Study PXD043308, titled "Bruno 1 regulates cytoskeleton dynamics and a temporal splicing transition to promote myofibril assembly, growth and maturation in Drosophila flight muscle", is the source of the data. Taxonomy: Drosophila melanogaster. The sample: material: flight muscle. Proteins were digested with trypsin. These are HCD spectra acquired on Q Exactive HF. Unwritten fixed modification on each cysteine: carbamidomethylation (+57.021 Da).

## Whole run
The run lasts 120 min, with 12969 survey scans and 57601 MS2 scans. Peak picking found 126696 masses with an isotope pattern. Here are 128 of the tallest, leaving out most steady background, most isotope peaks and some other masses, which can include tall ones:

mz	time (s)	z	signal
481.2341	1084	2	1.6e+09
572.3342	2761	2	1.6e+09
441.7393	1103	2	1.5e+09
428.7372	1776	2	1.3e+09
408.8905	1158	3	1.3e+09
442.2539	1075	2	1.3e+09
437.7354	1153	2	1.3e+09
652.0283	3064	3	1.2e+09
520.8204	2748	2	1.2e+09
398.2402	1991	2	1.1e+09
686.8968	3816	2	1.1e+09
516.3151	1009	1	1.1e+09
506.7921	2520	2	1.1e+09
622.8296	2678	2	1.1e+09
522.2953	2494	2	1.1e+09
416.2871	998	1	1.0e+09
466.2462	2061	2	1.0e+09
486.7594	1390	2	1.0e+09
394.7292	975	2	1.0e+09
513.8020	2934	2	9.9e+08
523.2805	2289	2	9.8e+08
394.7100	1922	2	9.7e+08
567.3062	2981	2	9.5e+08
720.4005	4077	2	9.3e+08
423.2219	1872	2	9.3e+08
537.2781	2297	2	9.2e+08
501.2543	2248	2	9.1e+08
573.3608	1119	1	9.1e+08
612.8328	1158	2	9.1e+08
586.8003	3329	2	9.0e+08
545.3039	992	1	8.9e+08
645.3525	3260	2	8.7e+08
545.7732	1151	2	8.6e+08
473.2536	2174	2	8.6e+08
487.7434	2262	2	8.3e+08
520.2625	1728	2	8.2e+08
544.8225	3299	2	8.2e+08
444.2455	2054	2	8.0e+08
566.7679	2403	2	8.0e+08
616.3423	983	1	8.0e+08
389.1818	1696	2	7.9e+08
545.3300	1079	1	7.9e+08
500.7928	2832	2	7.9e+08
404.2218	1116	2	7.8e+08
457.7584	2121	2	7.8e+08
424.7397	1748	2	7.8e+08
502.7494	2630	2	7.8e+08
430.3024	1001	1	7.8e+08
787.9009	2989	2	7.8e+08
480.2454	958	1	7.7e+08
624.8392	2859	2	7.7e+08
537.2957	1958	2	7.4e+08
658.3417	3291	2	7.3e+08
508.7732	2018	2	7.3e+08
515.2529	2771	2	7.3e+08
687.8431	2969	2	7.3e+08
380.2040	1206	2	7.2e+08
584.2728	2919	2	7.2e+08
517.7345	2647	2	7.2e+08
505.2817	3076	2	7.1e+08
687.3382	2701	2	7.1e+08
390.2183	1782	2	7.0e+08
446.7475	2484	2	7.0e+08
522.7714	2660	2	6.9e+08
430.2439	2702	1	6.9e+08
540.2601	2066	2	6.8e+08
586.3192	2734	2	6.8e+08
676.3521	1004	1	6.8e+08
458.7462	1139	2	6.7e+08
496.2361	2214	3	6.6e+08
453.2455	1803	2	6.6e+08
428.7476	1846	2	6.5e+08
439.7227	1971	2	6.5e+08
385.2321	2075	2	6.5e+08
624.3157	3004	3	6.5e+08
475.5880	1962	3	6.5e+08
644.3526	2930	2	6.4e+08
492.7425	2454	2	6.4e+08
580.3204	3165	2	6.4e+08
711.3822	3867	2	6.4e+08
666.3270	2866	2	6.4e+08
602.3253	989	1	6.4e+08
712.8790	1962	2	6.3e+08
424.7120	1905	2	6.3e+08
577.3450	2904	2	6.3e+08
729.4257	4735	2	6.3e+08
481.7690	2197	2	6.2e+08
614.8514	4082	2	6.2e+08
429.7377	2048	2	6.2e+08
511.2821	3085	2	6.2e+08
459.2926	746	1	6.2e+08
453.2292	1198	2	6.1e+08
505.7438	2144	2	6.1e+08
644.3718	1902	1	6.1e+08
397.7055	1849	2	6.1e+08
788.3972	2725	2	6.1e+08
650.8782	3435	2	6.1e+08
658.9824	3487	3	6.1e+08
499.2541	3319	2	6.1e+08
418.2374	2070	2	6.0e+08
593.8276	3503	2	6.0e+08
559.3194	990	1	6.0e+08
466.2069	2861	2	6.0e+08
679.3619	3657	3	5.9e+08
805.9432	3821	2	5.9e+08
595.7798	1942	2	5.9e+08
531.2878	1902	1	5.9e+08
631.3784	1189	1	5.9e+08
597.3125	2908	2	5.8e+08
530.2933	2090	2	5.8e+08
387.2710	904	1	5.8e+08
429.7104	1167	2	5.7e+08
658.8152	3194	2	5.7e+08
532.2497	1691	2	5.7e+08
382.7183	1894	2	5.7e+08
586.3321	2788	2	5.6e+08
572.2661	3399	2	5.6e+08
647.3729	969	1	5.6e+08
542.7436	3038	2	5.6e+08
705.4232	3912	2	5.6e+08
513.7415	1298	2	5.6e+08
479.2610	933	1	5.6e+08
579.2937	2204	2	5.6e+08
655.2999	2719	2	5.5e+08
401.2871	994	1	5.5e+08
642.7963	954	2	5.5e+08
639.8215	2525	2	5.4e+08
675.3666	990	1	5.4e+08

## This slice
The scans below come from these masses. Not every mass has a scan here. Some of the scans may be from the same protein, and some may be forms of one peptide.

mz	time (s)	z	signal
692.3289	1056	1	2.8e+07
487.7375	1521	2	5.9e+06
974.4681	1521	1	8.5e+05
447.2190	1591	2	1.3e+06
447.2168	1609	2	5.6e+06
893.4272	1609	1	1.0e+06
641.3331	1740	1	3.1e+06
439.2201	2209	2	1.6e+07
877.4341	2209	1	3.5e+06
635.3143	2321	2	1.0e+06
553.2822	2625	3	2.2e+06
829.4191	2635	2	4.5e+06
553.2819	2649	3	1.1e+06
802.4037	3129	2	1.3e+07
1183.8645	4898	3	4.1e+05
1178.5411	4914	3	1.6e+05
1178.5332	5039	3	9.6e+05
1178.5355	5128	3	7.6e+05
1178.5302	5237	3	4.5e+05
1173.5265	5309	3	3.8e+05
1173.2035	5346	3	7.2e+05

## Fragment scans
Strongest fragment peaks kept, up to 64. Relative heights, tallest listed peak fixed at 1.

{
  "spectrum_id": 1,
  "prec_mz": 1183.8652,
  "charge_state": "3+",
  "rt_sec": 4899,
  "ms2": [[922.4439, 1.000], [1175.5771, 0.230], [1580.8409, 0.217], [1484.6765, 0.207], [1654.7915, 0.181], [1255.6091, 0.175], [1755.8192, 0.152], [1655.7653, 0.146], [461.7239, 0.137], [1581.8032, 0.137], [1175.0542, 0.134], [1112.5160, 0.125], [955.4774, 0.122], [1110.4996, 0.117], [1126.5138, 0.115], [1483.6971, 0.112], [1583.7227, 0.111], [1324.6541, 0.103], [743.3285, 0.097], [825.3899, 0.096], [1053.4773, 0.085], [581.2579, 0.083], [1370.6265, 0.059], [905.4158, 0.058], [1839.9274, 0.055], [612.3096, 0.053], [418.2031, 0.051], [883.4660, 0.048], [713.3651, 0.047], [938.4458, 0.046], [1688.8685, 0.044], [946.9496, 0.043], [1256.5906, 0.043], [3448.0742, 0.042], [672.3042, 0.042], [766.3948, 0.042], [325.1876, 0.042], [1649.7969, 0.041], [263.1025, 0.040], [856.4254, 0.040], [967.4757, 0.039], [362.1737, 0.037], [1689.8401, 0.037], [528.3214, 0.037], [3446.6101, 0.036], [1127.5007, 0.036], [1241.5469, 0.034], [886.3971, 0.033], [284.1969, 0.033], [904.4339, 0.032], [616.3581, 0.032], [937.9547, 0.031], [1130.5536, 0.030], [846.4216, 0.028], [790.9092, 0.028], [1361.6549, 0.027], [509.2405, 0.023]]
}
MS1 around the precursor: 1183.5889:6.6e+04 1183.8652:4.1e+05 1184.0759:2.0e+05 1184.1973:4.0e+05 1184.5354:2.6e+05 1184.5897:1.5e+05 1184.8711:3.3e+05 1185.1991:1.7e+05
Shortlist:
#1 EIEHYALVGDQLDWTFVEM[Oxidation]M[Oxidation]GMPPFYNER [85%]
Fragment assignments: 284.1969 [internal-ALV]; 418.2031 [y3]; 461.7239 [y7++]; 509.2405 [b4]; 581.2579 [y4]; 672.3042 [b5]; 743.3285 [b6]; 825.3899 [y6]; 856.4254 [b7]; 904.4339 [y7-H2O]; 905.4158 [y7-NH3]; 922.4439 [y7]; 955.4774 [b8]; 1053.4773 [y8]; 1110.4996 [y9]; 1255.6091 [b11]; 1483.6971 [b13]

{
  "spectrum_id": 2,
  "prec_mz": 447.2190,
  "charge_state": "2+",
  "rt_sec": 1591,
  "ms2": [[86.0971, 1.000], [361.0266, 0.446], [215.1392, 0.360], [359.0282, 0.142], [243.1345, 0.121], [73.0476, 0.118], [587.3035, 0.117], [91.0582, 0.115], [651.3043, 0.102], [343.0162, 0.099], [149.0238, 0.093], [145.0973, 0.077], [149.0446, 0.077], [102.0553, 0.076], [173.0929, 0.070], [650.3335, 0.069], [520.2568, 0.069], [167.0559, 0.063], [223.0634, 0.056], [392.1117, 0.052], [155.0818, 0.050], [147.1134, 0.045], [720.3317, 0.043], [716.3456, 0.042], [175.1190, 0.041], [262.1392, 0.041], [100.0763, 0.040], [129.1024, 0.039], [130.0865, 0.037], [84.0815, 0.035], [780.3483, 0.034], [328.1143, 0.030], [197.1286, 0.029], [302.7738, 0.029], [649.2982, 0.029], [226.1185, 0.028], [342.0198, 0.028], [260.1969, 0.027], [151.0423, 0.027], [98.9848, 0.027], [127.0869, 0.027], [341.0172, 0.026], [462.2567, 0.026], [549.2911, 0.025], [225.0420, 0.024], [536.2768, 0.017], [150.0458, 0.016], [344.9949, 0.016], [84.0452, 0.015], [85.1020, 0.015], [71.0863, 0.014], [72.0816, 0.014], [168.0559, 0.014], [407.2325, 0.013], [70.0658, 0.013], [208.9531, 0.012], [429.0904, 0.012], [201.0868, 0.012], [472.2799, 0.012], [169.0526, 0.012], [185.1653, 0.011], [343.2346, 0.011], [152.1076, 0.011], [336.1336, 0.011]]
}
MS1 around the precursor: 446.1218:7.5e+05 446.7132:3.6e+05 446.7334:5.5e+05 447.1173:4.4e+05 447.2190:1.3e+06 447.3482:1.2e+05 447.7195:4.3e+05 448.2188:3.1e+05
Shortlist:
#1 LEDEM[Oxidation]IK [99%]
Fragment assignments: 84.0452 [imm E-H2O]; 84.0815 [imm K-NH3]; 86.0971 [imm L/I]; 102.0553 [imm E]; 129.1024 [y1-H2O]; 130.0865 [y1-NH3]; 147.1134 [y1]; 215.1392 [a2]; 243.1345 [b2]; 260.1969 [y2]; 343.2346 [y3-CH4SO]; 392.1117 [internal-DEM[Oxidation]]; 407.2325 [y3]; 472.2799 [y4-CH4SO]; 536.2768 [y4]; 587.3035 [y5-CH4SO]; 651.3043 [y5]; 716.3456 [y6-CH4SO]; 780.3483 [y6]

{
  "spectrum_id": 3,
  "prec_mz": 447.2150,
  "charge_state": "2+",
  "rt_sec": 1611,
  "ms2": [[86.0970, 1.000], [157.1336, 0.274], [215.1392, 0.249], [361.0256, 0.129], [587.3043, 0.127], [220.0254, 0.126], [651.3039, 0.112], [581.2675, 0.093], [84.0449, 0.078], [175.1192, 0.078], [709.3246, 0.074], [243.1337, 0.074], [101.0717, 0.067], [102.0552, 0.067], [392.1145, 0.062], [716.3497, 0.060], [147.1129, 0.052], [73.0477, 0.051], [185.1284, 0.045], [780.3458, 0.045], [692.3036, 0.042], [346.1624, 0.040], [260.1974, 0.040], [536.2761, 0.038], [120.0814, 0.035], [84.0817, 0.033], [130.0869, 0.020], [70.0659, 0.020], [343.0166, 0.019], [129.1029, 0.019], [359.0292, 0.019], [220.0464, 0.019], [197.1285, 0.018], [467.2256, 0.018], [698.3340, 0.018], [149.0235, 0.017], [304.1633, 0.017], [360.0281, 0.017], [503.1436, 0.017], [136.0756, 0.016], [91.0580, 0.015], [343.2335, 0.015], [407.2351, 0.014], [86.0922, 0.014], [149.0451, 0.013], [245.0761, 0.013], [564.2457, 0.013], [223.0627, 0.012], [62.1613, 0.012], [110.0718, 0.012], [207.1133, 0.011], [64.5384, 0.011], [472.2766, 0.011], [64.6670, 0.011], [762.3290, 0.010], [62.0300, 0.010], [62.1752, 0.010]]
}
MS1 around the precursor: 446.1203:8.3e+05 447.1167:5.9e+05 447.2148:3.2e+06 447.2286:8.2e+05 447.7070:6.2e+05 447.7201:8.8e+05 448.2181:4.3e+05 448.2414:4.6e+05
The same precursor as scan 2 and at about the same time. The peaks in common include scan 2's b2, y1, y2, y3, y4, y5 and y6.
Shortlist:
#1 LEDEM[Oxidation]IK [90%]
Fragment assignments: 84.0449 [imm E-H2O]; 84.0817 [imm K-NH3]; 86.0970 [imm L/I]; 102.0552 [imm E]; 129.1029 [y1-H2O]; 130.0869 [y1-NH3]; 147.1129 [y1]; 215.1392 [a2]; 243.1337 [b2]; 245.0761 [internal-ED]; 260.1974 [y2]; 343.2335 [y3-CH4SO]; 392.1145 [internal-DEM[Oxidation]]; 407.2351 [y3]; 472.2766 [y4-CH4SO]; 536.2761 [y4]; 587.3043 [y5-CH4SO]; 651.3039 [y5]; 716.3497 [y6-CH4SO]; 762.3290 [y6-H2O]; 780.3458 [y6]

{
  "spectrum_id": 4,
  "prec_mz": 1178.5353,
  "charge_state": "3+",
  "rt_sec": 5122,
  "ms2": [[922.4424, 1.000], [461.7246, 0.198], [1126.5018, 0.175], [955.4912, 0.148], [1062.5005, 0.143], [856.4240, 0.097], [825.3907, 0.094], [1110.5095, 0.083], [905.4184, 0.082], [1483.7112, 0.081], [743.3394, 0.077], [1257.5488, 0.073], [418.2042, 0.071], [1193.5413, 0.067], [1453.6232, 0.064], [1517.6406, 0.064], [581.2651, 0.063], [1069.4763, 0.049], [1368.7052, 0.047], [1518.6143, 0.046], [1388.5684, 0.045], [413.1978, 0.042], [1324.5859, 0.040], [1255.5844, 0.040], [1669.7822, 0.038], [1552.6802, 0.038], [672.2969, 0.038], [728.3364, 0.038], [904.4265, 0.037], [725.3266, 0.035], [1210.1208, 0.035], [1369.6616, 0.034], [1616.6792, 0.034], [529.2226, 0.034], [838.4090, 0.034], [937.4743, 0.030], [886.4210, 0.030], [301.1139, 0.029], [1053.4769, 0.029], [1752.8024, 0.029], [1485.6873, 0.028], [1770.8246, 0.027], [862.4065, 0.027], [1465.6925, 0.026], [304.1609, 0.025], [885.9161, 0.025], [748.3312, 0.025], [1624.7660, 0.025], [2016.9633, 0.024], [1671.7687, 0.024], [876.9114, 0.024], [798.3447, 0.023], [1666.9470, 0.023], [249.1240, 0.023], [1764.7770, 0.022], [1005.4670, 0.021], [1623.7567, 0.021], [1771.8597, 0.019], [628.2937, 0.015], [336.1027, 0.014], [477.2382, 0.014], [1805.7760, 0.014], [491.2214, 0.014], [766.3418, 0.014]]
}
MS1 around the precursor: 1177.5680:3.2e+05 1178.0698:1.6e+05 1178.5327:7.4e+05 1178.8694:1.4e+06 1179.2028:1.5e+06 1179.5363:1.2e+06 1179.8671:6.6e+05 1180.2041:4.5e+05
Relative to scan 1, this peptide measures about 15.99 Da lighter. Recurring here: scan 1's b8, b11, b13, y3, y4, y6, y7 and y7++.
Shortlist:
#1 EIEHYALVGDQLDWTFVEMMGM[Oxidation]PPFYNER [75%]
#2 EIEHYALVGDQLDWTFVEMM[Oxidation]GMPPFYNER [20%]
Fragment assignments (top candidate): 249.1240 [internal-TF]; 301.1139 [internal-GDQ]; 304.1609 [y2]; 336.1027 [internal-MGM[Oxidation]]; 413.1978 [y6++]; 418.2042 [y3]; 461.7246 [y7++]; 491.2214 [b4-H2O]; 581.2651 [y4]; 628.2937 [b11++]; 672.2969 [b5]; 725.3266 [b6-H2O]; 728.3364 [y5]; 743.3394 [b6]; 748.3312 [internal-PPFYNE]; 825.3907 [y6]; 838.4090 [b7-H2O]; 856.4240 [b7]; 876.9114 [b15-H2O++]; 885.9161 [b15++]; 886.4210 [b15++ isotope]; 904.4265 [y7-H2O]; 905.4184 [y7-NH3]; 922.4424 [y7]; 937.4743 [b8-H2O]; 955.4912 [b8]; 1062.5005 [y9-CH4SO]; 1069.4763 [y8]; 1126.5018 [y9]; 1193.5413 [y10-CH4SO]; 1255.5844 [b11]; 1257.5488 [y10]; 1324.5859 [y11-CH4SO]; 1368.7052 [b12]; 1388.5684 [y11]; 1453.6232 [y12-CH4SO]; 1465.6925 [b13-H2O]; 1483.7112 [b13]; 1517.6406 [y12]; 1616.6792 [y13]; 1669.7822 [b14]; 1752.8024 [b15-H2O]; 1770.8246 [b15]; 2016.9633 [b17]

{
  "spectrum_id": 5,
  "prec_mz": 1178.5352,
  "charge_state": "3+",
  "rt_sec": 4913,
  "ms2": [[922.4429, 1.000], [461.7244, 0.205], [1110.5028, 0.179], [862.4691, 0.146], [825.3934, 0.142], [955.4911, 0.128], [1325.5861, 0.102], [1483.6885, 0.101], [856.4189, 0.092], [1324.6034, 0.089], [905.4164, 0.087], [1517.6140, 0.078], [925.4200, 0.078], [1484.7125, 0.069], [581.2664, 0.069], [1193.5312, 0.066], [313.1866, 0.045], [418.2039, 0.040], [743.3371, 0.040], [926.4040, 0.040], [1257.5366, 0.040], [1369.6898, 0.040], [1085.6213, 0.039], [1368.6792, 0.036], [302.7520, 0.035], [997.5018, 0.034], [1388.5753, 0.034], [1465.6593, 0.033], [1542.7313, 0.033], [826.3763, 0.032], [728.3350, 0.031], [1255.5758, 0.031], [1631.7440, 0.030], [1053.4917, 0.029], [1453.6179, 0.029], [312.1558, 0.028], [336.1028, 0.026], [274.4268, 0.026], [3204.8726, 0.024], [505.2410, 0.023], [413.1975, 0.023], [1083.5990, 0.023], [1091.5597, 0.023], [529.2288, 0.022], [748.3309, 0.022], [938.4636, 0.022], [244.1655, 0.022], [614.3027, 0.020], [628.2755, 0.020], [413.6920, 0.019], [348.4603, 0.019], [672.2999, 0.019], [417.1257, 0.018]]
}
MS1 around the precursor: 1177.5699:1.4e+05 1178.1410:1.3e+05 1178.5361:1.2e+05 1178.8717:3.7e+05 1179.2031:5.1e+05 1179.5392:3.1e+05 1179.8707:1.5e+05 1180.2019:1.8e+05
Compared with scan 1, this peptide measures about 15.99 Da lighter. Recurring here: scan 1's b13, y3, y4, y6, y7, y7++, y8 and y9.
Shortlist:
#1 EIEHYALVGDQLDWTFVEMM[Oxidation]GMPPFYNER [95%]
Fragment assignments: 336.1028 [internal-MM[Oxidation]G]; 413.1975 [y6++]; 418.2039 [y3]; 461.7244 [y7++]; 505.2410 [internal-PPFY]; 581.2664 [y4]; 672.2999 [b5]; 728.3350 [y5]; 743.3371 [b6]; 748.3309 [internal-PPFYNE]; 825.3934 [y6]; 856.4189 [b7]; 905.4164 [y7-NH3]; 922.4429 [y7]; 955.4911 [b8]; 1053.4917 [y8]; 1110.5028 [y9]; 1257.5366 [y10]; 1368.6792 [b12]; 1369.6898 [b12 isotope]; 1388.5753 [y11]; 1453.6179 [y12-CH4SO]; 1483.6885 [b13]; 1517.6140 [y12]

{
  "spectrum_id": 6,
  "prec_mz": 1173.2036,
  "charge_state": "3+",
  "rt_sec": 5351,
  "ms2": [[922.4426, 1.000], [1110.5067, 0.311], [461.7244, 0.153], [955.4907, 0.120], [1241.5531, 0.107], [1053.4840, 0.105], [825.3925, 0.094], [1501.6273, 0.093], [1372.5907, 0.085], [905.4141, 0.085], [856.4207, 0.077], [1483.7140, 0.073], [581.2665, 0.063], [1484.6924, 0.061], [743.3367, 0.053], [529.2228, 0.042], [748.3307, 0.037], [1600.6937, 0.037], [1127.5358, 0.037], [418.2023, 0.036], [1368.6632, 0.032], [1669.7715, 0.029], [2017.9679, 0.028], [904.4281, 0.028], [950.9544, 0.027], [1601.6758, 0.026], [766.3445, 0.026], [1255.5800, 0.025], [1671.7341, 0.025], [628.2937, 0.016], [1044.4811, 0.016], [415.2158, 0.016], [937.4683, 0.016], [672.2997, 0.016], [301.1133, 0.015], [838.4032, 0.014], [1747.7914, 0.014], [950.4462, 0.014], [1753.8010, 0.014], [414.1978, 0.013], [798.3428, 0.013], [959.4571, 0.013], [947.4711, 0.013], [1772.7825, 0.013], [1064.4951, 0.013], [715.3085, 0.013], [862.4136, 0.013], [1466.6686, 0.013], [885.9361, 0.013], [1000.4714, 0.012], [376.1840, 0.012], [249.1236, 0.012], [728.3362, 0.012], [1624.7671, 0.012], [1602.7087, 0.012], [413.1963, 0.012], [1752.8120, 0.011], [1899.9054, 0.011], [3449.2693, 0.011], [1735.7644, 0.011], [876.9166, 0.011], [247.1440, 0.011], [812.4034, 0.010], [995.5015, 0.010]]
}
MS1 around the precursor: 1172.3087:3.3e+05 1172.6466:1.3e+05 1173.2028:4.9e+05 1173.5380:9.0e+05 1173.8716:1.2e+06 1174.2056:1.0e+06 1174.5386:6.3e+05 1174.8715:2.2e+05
Against scan 5, the neutral mass is about 15.99 Da lighter. The peaks in common include that scan's y4, y5, y6, y6++, y7, y7++, y8 and y9. Moved by the same mass: scan 5's y10 to 1241.5531, y11 to 1372.5907, y12 to 1501.6273.
Shortlist:
#1 EIEHYALVGDQLDWTFVEMMGMPPFYNER [99%]
Fragment assignments: 247.1440 [internal-FV]; 249.1236 [internal-TF]; 301.1133 [internal-GDQ]; 376.1840 [internal-FVE]; 413.1963 [y6++]; 414.1978 [internal-GDQL]; 418.2023 [y3]; 461.7244 [y7++]; 581.2665 [y4]; 628.2937 [b11++]; 672.2997 [b5]; 728.3362 [y5]; 743.3367 [b6]; 748.3307 [internal-PPFYNE]; 825.3925 [y6]; 838.4032 [b7-H2O]; 856.4207 [b7]; 876.9166 [b15-H2O++]; 885.9361 [b15++]; 904.4281 [y7-H2O]; 905.4141 [y7-NH3]; 922.4426 [y7]; 937.4683 [b8-H2O]; 950.4462 [b16-H2O++]; 950.9544 [b16-NH3++]; 955.4907 [b8]; 959.4571 [b16++]; 1000.4714 [b17-NH3++]; 1053.4840 [y8]; 1064.4951 [b18-H2O++]; 1110.5067 [y9]; 1127.5358 [b10]; 1241.5531 [y10]; 1255.5800 [b11]; 1368.6632 [b12]; 1372.5907 [y11]; 1466.6686 [b13-NH3]; 1483.7140 [b13]; 1501.6273 [y12]; 1600.6937 [y13]; 1669.7715 [b14]; 1747.7914 [y14]; 1752.8120 [b15-H2O]; 1753.8010 [b15-NH3]; 1899.9054 [b16-H2O]

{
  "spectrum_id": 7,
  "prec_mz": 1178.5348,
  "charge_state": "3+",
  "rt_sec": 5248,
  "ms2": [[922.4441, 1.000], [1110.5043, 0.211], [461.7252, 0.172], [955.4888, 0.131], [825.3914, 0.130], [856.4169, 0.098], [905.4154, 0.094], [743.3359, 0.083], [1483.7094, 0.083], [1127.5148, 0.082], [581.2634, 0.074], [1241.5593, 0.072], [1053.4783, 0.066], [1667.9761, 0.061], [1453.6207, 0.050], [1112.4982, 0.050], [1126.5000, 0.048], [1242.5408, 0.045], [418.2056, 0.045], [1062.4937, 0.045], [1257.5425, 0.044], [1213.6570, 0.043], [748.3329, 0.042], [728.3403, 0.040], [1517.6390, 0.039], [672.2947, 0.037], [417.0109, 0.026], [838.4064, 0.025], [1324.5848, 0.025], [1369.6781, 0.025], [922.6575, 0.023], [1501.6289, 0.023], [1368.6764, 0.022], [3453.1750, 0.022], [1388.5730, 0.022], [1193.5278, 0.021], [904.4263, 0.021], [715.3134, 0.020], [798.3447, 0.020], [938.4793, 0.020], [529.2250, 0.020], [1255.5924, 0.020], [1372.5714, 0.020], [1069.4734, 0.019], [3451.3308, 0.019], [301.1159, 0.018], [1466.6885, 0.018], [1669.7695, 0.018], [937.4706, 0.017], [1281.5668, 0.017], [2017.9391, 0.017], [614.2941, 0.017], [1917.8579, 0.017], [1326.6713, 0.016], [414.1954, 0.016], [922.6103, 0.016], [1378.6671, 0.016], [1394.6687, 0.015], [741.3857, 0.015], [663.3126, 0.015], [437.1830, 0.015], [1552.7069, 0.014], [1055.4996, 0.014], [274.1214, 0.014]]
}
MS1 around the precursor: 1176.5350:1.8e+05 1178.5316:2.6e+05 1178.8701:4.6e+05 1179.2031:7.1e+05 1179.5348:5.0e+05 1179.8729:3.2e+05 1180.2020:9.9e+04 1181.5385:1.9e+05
The same precursor as scan 5, but 6 min later. The peaks in common include that scan's y6, y7, y7++, y8, y9, y10, y11 and y12.
Shortlist:
#1 EIEHYALVGDQLDWTFVEMM[Oxidation]GMPPFYNER [60%]
#2 EIEHYALVGDQLDWTFVEM[Oxidation]MGMPPFYNER [30%]
#3 EIEHYALVGDQLDWTFVEMMGM[Oxidation]PPFYNER [5%]
Fragment assignments (top candidate): 301.1159 [internal-GDQ]; 414.1954 [internal-GDQL]; 418.2056 [y3]; 461.7252 [y7++]; 581.2634 [y4]; 672.2947 [b5]; 728.3403 [y5]; 743.3359 [b6]; 748.3329 [internal-PPFYNE]; 825.3914 [y6]; 838.4064 [b7-H2O]; 856.4169 [b7]; 904.4263 [y7-H2O]; 905.4154 [y7-NH3]; 922.4441 [y7]; 937.4706 [b8-H2O]; 938.4793 [b8-H2O isotope]; 955.4888 [b8]; 1053.4783 [y8]; 1110.5043 [y9]; 1255.5924 [b11]; 1257.5425 [y10]; 1324.5848 [y11-CH4SO]; 1368.6764 [b12]; 1369.6781 [b12 isotope]; 1388.5730 [y11]; 1453.6207 [y12-CH4SO]; 1466.6885 [b13-NH3]; 1483.7094 [b13]; 1517.6390 [y12]; 1669.7695 [b14]

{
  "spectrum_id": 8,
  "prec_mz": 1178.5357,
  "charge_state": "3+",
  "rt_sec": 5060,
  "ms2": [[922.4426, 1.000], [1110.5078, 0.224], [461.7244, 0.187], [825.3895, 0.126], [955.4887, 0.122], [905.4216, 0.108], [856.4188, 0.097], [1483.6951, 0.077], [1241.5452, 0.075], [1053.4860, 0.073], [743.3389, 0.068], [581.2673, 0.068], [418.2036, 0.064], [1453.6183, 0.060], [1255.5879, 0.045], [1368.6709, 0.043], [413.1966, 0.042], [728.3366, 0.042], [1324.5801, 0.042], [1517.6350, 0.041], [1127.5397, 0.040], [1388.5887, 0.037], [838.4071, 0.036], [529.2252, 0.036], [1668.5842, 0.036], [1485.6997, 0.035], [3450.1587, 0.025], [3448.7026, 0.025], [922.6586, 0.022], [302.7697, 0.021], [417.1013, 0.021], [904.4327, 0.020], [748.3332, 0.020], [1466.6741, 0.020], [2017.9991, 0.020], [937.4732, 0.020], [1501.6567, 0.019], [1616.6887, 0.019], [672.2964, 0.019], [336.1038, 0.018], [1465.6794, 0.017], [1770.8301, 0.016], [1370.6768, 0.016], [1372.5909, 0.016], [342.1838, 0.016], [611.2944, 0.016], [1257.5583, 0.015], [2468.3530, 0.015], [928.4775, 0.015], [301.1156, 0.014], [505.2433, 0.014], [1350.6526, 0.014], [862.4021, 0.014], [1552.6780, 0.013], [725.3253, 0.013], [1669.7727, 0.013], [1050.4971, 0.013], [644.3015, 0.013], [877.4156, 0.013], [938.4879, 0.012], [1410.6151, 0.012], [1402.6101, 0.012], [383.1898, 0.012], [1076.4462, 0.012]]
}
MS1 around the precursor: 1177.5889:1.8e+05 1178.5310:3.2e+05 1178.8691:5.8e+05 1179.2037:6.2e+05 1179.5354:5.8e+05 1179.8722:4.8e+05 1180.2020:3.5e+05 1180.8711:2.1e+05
Same precursor as scan 5, but 2 min later. A modification may sit on another residue here, which would move the fragments between the two sites. The peaks in common include scan 5's y6, y6++, y7, y7++, y8, y9, y11 and y12.
Shortlist:
#1 EIEHYALVGDQLDWTFVEM[Oxidation]MGMPPFYNER [90%]
#2 EIEHYALVGDQLDWTFVEMM[Oxidation]GMPPFYNER [10%]
Fragment assignments (top candidate): 301.1156 [internal-GDQ]; 336.1038 [internal-M[Oxidation]MG]; 342.1838 [internal-PPF]; 413.1966 [y6++]; 418.2036 [y3]; 461.7244 [y7++]; 505.2433 [internal-PPFY]; 581.2673 [y4]; 644.3015 [a5]; 672.2964 [b5]; 725.3253 [b6-H2O]; 728.3366 [y5]; 743.3389 [b6]; 748.3332 [internal-PPFYNE]; 825.3895 [y6]; 838.4071 [b7-H2O]; 856.4188 [b7]; 877.4156 [b15-NH3++]; 904.4327 [y7-H2O]; 905.4216 [y7-NH3]; 922.4426 [y7]; 937.4732 [b8-H2O]; 955.4887 [b8]; 1053.4860 [y8]; 1110.5078 [y9]; 1127.5397 [b10]; 1241.5452 [y10]; 1255.5879 [b11]; 1324.5801 [y11-CH4SO]; 1350.6526 [b12-H2O]; 1368.6709 [b12]; 1388.5887 [y11]; 1453.6183 [y12-CH4SO]; 1465.6794 [b13-H2O]; 1466.6741 [b13-NH3]; 1483.6951 [b13]; 1517.6350 [y12]; 1616.6887 [y13]; 1669.7727 [b14]; 1770.8301 [b15]

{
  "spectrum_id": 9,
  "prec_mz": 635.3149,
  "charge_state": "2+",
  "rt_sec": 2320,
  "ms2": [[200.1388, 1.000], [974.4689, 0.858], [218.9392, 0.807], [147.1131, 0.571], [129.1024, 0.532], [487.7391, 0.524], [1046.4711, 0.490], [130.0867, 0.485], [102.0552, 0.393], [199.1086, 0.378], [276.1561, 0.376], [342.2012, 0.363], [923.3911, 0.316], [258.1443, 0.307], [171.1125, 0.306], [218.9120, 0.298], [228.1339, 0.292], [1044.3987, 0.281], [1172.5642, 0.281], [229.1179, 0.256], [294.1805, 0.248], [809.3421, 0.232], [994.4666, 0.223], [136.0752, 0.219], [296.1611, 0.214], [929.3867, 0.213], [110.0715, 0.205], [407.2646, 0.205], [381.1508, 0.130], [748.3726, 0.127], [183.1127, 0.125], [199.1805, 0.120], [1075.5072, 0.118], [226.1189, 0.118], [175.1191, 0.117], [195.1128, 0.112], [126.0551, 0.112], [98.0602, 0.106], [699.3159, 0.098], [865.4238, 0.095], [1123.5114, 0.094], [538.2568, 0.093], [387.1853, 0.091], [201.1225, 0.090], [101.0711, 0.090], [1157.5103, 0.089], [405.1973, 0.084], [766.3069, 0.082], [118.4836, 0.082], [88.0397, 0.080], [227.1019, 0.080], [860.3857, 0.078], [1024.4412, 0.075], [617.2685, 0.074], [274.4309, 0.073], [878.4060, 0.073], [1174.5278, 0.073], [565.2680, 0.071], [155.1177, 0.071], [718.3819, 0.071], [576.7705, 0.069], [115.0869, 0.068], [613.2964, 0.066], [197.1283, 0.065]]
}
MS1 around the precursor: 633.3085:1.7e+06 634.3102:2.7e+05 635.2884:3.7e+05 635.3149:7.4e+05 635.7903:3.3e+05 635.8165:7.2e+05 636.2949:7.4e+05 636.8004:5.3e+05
Shortlist:
#1 PPTPELTEEEK [99%]
Fragment assignments: 102.0552 [imm E]; 129.1024 [y1-H2O]; 130.0867 [y1-NH3]; 147.1131 [y1]; 195.1128 [b2]; 258.1443 [y2-H2O]; 276.1561 [y2]; 296.1611 [b3]; 387.1853 [y3-H2O]; 405.1973 [y3]; 487.7391 [y8++]; 538.2568 [y9++]; 617.2685 [y5-H2O]; 699.3159 [internal-PELTEE]; 718.3819 [b7-H2O]; 748.3726 [y6]; 860.3857 [y7-NH3]; 865.4238 [b8]; 974.4689 [y8]; 994.4666 [b9]; 1075.5072 [y9]; 1123.5114 [b10]; 1172.5642 [y10]

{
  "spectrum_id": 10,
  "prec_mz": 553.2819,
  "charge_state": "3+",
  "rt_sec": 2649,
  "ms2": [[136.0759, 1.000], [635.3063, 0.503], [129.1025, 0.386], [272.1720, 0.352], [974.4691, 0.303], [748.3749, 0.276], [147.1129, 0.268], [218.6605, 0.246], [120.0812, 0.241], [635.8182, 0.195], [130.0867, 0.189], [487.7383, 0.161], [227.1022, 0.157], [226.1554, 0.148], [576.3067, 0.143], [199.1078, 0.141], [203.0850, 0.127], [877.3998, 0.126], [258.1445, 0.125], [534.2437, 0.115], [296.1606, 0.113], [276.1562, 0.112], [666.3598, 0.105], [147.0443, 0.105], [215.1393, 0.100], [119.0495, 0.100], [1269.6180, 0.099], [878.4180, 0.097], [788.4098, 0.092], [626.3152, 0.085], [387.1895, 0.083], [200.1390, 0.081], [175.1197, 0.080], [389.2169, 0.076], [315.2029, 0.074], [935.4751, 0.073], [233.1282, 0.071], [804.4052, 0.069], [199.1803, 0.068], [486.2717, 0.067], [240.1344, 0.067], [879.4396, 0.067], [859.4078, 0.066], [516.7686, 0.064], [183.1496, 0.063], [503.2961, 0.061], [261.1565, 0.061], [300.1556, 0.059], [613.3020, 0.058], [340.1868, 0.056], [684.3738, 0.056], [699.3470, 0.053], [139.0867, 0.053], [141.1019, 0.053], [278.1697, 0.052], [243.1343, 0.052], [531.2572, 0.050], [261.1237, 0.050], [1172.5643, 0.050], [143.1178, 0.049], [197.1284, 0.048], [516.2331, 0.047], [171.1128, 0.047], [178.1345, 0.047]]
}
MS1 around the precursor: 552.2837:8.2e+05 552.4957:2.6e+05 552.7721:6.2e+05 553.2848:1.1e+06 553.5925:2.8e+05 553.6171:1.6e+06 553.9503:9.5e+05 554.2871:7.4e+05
Compared with scan 9, this peptide measures about 388.21 Da heavier. Recurring here: that scan's y1, y2, y6, y8, y8++ and y10. Shifted by that mass: that scan's b3 to 684.3738 (b6 here).
Shortlist:
#1 YPKPPTPELTEEEK [99%]
Fragment assignments: 129.1025 [y1-H2O]; 130.0867 [y1-NH3]; 136.0759 [imm Y]; 147.1129 [y1]; 171.1128 [internal-PT-CO]; 197.1284 [internal-LT-H2O]; 199.1078 [internal-PT]; 215.1393 [internal-LT]; 226.1554 [internal-PK]; 227.1022 [internal-PE]; 233.1282 [a2]; 243.1343 [internal-EL]; 258.1445 [y2-H2O]; 261.1237 [b2]; 276.1562 [y2]; 296.1606 [internal-PPT]; 340.1868 [internal-PEL]; 387.1895 [y3-H2O]; 389.2169 [b3]; 486.2717 [b4]; 487.7383 [y8++]; 516.2331 [y4-H2O]; 534.2437 [y4]; 626.3152 [y11-H2O++]; 635.3063 [y11++]; 666.3598 [b6-H2O]; 684.3738 [b6]; 748.3749 [y6]; 859.4078 [y7-H2O]; 974.4691 [y8]; 1172.5643 [y10]; 1269.6180 [y11]

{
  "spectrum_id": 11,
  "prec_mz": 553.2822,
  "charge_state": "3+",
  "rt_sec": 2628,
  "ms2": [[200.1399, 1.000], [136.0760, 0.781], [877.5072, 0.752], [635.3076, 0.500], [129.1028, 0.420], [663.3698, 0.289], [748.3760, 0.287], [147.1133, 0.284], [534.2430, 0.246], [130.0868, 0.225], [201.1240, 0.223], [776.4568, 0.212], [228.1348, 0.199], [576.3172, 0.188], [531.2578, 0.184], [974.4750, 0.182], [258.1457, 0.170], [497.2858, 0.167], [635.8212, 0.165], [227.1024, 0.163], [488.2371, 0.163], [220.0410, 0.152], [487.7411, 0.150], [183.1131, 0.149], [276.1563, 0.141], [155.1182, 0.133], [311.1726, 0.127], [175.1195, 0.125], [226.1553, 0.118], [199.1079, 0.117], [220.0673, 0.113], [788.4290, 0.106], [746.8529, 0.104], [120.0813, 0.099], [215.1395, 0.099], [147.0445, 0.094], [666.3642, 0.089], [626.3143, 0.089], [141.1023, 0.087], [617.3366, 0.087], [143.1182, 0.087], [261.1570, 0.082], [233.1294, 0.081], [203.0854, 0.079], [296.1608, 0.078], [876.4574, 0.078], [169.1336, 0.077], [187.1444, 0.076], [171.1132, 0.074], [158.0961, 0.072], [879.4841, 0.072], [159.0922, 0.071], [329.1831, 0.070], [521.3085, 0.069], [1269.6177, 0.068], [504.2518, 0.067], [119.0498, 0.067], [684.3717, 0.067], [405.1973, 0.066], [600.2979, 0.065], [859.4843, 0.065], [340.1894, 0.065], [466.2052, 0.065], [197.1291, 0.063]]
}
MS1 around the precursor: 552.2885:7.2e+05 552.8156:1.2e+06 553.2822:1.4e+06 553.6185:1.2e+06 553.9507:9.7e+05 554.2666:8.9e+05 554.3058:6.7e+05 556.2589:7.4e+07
Same precursor as scan 10 and at about the same time. The peaks in common include that scan's y1, y2, y4, y6, y8, y8++, y11 and y11++.
Shortlist:
#1 YPKPPTPELTEEEK [99%]
Fragment assignments: 129.1028 [y1-H2O]; 130.0868 [y1-NH3]; 136.0760 [imm Y]; 147.1133 [y1]; 233.1294 [a2]; 258.1457 [y2-H2O]; 276.1563 [y2]; 296.1608 [internal-PPT]; 340.1894 [internal-PEL]; 405.1973 [y3]; 487.7411 [y8++]; 521.3085 [internal-PKPPT]; 534.2430 [y4]; 626.3143 [y11-H2O++]; 635.3076 [y11++]; 666.3642 [b6-H2O]; 684.3717 [b6]; 748.3760 [y6]; 974.4750 [y8]; 1269.6177 [y11]
Probable second peptide in the scan: NITLSSGTALK, charge 2, m/z 552.82; its peaks: 228.1348 [b2]; 329.1831 [b3]; 663.3698 [y7]; 776.4568 [y8]; 877.5072 [y9]

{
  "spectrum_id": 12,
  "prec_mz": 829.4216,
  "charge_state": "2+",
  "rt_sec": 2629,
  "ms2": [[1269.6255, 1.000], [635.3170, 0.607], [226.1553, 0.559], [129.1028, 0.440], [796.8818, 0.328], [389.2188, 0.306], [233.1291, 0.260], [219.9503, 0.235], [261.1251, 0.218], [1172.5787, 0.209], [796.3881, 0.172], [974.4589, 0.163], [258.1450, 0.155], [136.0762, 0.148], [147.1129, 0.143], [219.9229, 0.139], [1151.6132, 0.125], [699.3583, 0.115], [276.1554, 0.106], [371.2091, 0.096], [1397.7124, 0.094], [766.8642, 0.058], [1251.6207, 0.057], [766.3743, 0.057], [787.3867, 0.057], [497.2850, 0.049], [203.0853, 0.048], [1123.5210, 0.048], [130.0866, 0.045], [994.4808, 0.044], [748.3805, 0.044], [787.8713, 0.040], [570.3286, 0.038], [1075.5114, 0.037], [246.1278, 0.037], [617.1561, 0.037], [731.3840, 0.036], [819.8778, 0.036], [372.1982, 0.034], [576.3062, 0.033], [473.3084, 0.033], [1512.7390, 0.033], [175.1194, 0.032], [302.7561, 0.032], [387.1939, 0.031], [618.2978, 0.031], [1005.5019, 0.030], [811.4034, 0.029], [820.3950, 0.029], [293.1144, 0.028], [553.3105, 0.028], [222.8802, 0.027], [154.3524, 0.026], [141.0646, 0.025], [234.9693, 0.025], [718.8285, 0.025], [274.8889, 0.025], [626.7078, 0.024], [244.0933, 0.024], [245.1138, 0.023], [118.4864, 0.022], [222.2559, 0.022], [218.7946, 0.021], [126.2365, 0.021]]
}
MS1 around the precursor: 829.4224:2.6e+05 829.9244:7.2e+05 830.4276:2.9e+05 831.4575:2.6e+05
The same neutral mass as scan 11, in a different charge state and at about the same time. Recurring here: scan 11's y1, y2, y6, y8, y11 and y11++.
Shortlist:
#1 YPKPPTPELTEEEK [99%]
Fragment assignments: 129.1028 [y1-H2O]; 130.0866 [y1-NH3]; 136.0762 [imm Y]; 147.1129 [y1]; 226.1553 [internal-PK]; 233.1291 [a2]; 258.1450 [y2-H2O]; 261.1251 [b2]; 276.1554 [y2]; 371.2091 [b3-H2O]; 372.1982 [b3-NH3]; 387.1939 [y3-H2O]; 389.2188 [b3]; 635.3170 [y11++]; 699.3583 [y12++]; 748.3805 [y6]; 974.4589 [y8]; 1075.5114 [y9]; 1172.5787 [y10]; 1251.6207 [y11-H2O]; 1269.6255 [y11]; 1397.7124 [y12]

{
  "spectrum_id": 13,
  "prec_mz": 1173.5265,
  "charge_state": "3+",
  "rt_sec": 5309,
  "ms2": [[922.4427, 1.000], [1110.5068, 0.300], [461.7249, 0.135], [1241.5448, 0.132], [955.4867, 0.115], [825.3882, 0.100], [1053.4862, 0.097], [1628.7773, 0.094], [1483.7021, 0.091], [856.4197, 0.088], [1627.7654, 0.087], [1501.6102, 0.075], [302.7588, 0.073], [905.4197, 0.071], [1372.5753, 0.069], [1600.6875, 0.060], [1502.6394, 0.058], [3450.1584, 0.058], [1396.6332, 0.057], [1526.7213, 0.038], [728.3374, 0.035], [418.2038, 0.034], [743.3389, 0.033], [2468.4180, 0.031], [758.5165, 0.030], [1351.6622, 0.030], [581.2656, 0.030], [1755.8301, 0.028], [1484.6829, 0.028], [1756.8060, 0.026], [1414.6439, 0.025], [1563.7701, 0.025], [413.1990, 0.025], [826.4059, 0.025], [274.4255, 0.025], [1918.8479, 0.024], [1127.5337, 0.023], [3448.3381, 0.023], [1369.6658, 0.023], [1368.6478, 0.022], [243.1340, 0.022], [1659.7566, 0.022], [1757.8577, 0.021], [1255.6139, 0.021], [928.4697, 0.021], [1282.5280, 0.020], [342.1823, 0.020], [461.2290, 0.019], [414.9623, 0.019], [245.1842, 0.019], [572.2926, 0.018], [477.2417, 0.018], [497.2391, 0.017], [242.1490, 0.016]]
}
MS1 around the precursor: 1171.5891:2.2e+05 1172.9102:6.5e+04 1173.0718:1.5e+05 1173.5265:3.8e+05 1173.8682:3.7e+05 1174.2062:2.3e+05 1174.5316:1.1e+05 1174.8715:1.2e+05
Relative to scan 6, the neutral mass is about 0.97 Da heavier. The peaks in common include scan 6's y7, y7++, y8, y9, y10, y11, y12 and y13. Shifted by that mass: that scan's b13 to 1484.6829.
Shortlist:
#1 EIEHYALVGDQ[Deamidated]LDWTFVEMMGMPPFYNER [80%]
#2 EIEHYALVGDQLDWTFVEMMGMPPFYNER selected as M+1 [10%]
Fragment assignments (top candidate): 243.1340 [b2]; 342.1823 [internal-PPF]; 413.1990 [y6++]; 418.2038 [y3]; 461.7249 [y7++]; 581.2656 [y4]; 728.3374 [y5]; 743.3389 [b6]; 825.3882 [y6]; 856.4197 [b7]; 905.4197 [y7-NH3]; 922.4427 [y7]; 955.4867 [b8]; 1053.4862 [y8]; 1110.5068 [y9]; 1127.5337 [b10]; 1241.5448 [y10]; 1351.6622 [b12-H2O]; 1369.6658 [b12]; 1372.5753 [y11]; 1484.6829 [b13]; 1501.6102 [y12]; 1600.6875 [y13]

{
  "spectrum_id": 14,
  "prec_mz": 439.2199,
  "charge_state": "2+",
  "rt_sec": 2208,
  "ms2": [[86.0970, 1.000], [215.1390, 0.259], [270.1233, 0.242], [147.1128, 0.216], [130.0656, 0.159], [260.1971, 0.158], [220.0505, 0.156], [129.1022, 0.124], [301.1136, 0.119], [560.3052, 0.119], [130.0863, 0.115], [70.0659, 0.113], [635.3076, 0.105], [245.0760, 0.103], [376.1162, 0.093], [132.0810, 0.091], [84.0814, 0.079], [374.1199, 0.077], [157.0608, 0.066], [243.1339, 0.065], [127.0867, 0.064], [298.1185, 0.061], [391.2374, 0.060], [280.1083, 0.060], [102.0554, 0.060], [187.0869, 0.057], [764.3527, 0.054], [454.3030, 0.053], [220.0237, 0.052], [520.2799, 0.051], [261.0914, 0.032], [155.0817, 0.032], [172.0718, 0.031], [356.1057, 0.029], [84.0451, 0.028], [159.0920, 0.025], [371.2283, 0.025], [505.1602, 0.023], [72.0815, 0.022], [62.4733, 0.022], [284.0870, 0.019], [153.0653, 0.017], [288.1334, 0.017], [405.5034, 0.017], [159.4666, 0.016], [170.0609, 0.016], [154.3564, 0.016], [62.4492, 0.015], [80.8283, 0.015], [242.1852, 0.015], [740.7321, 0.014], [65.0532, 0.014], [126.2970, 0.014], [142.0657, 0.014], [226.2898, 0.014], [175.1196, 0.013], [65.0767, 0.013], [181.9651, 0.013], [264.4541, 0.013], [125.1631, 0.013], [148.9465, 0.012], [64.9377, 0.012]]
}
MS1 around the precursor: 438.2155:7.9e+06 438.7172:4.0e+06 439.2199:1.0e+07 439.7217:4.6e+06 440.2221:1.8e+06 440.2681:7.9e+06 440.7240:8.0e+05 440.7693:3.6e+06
Against scan 3, the neutral mass is about 15.99 Da lighter. The peaks in common include scan 3's b2, y1 and y2. Shifted by that mass: scan 3's y3 to 391.2374, y4 to 520.2799, y5 to 635.3076, y6 to 764.3527.
Shortlist:
#1 LEDEMIK [99%]
Fragment assignments: 84.0451 [imm E-H2O]; 84.0814 [imm K-NH3]; 86.0970 [imm L/I]; 102.0554 [imm E]; 129.1022 [y1-H2O]; 130.0863 [y1-NH3]; 147.1128 [y1]; 215.1390 [a2]; 242.1852 [y2-H2O]; 243.1339 [b2]; 245.0760 [internal-ED]; 260.1971 [y2]; 261.0914 [internal-EM]; 374.1199 [internal-EDE]; 376.1162 [internal-DEM]; 391.2374 [y3]; 505.1602 [internal-EDEM]; 520.2799 [y4]; 635.3076 [y5]; 764.3527 [y6]

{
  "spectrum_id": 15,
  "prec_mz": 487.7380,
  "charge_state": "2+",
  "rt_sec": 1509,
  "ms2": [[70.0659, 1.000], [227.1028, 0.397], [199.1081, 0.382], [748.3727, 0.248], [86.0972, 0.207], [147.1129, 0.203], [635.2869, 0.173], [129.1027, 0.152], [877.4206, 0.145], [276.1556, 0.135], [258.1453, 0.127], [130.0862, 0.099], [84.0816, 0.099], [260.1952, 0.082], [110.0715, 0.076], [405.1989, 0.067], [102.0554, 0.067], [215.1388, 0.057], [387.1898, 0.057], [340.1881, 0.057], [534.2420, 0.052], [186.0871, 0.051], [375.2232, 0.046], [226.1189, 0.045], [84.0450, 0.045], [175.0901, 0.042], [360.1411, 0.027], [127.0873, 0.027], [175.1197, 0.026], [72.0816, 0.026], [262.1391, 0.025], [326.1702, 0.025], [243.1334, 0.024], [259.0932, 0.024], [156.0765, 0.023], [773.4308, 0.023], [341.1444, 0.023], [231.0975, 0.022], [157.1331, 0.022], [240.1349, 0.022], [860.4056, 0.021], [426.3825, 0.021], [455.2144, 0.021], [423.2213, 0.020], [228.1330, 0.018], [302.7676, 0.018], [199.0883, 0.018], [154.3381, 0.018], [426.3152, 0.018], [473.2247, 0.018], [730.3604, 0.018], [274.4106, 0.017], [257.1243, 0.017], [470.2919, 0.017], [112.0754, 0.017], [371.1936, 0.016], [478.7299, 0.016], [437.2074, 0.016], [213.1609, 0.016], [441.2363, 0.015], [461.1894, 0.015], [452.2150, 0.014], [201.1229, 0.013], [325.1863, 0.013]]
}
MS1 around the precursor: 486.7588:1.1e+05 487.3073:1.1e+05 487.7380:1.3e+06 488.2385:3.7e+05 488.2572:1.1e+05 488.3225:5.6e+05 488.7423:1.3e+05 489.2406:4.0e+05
Against scan 9, the neutral mass is about 295.15 Da lighter. The peaks in common include scan 9's y1, y2, y3 and y6. Moved by the same mass: that scan's y10 to 877.4206 (y7 here).
Shortlist:
#1 PELTEEEK [99%]
Fragment assignments: 70.0659 [imm P]; 84.0450 [imm E-H2O]; 84.0816 [imm K-NH3]; 86.0972 [imm L/I]; 102.0554 [imm E]; 129.1027 [y1-H2O]; 130.0862 [y1-NH3]; 147.1129 [y1]; 199.1081 [a2]; 215.1388 [internal-LT]; 227.1028 [b2]; 231.0975 [internal-TE]; 243.1334 [internal-EL]; 258.1453 [y2-H2O]; 259.0932 [internal-EE]; 276.1556 [y2]; 340.1881 [b3]; 360.1411 [internal-TEE]; 387.1898 [y3-H2O]; 405.1989 [y3]; 423.2213 [b4-H2O]; 441.2363 [b4]; 473.2247 [internal-ELTE]; 478.7299 [parent-H2O++]; 534.2420 [y4]; 635.2869 [y5]; 730.3604 [y6-H2O]; 748.3727 [y6]; 877.4206 [y7]

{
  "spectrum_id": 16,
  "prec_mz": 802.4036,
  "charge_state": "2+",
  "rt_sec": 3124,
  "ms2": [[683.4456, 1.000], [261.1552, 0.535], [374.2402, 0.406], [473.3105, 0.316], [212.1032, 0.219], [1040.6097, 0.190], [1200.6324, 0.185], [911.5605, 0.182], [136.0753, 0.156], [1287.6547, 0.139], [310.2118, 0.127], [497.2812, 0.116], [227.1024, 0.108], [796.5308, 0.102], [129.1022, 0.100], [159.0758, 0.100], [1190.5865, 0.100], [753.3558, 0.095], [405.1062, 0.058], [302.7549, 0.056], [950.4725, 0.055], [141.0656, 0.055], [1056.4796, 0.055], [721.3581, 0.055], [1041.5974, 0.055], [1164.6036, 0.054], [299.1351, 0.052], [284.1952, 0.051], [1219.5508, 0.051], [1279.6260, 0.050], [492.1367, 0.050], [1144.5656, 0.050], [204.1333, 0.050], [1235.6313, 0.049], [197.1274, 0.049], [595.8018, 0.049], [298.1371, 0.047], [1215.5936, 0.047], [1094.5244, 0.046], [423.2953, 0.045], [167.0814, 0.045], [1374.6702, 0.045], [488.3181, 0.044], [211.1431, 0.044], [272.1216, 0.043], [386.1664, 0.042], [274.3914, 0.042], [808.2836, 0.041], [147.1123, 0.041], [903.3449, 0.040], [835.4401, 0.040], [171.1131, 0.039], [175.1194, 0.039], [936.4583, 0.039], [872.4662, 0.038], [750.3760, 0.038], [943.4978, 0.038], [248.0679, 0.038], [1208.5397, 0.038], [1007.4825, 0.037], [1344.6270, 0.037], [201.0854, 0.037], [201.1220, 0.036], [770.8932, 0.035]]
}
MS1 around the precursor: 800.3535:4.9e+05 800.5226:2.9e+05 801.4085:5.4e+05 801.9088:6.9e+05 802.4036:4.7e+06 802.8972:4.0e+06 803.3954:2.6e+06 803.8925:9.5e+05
Shortlist:
#1 GTASSCEDIPIVIGGK [99%]
Fragment assignments: 129.1022 [y1-H2O]; 141.0656 [b2-H2O]; 147.1123 [y1]; 159.0758 [b2]; 171.1131 [internal-IG]; 204.1333 [y2]; 211.1431 [internal-IP]; 212.1032 [b3-H2O]; 248.0679 [internal-SC]; 261.1552 [y3]; 299.1351 [b4-H2O]; 310.2118 [internal-PIV]; 374.2402 [y4]; 386.1664 [b5-H2O]; 405.1062 [internal-CED]; 423.2953 [internal-IPIV]; 473.3105 [y5]; 492.1367 [internal-SCED]; 683.4456 [y7]; 796.5308 [y8]; 808.2836 [b8]; 903.3449 [b9-H2O]; 911.5605 [y9]; 1040.6097 [y10]; 1200.6324 [y11]; 1287.6547 [y12]; 1374.6702 [y13]
Probable second peptide in the scan: QLQATLDQYAVAQR, charge 2, m/z 802.92; its peaks: 175.1194 [y1]; 835.4401 [y7]; 950.4725 [y8]; 1164.6036 [y10]; 1235.6313 [y11]

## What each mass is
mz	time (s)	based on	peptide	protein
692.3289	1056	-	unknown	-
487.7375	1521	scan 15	PELTEEEK	IP16008p (Q058U3)
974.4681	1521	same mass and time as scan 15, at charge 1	PELTEEEK	IP16008p (Q058U3)
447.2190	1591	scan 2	LEDEM[Oxidation]IK	IP16008p (Q058U3)
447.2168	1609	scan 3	LEDEM[Oxidation]IK	IP16008p (Q058U3)
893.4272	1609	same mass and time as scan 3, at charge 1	LEDEM[Oxidation]IK	IP16008p (Q058U3)
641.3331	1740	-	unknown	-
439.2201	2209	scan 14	LEDEMIK	IP16008p (Q058U3)
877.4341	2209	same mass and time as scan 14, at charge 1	LEDEMIK	IP16008p (Q058U3)
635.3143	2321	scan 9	PPTPELTEEEK	IP16008p (Q058U3)
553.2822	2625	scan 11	YPKPPTPELTEEEK	IP16008p (Q058U3)
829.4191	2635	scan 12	YPKPPTPELTEEEK	IP16008p (Q058U3)
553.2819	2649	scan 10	YPKPPTPELTEEEK	IP16008p (Q058U3)
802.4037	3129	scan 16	GTASSCEDIPIVIGGK	P5CDh1
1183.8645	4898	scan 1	EIEHYALVGDQLDWTFVEM[Oxidation]M[Oxidation]GMPPFYNER	IP16008p (Q058U3)
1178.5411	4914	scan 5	EIEHYALVGDQLDWTFVEMM[Oxidation]GMPPFYNER	IP16008p (Q058U3)
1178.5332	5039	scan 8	EIEHYALVGDQLDWTFVEM[Oxidation]MGMPPFYNER (site uncertain)	IP16008p (Q058U3)
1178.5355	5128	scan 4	EIEHYALVGDQLDWTFVEMMGM[Oxidation]PPFYNER (site uncertain)	IP16008p (Q058U3)
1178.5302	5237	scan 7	EIEHYALVGDQLDWTFVEMM[Oxidation]GMPPFYNER (site uncertain)	IP16008p (Q058U3)
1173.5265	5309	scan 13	EIEHYALVGDQ[Deamidated]LDWTFVEMMGMPPFYNER (uncertain)	IP16008p (Q058U3)
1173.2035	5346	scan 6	EIEHYALVGDQLDWTFVEMMGMPPFYNER	IP16008p (Q058U3)

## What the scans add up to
- Scans 1, 2, 3, 4, 5, 6, 7, 8, 9, 10, 11, 12, 13, 14 and 15: 5 peptides of IP16008p (CG4898-RF, Q058U3). These scans cover residues 256-305 of its 501 residues.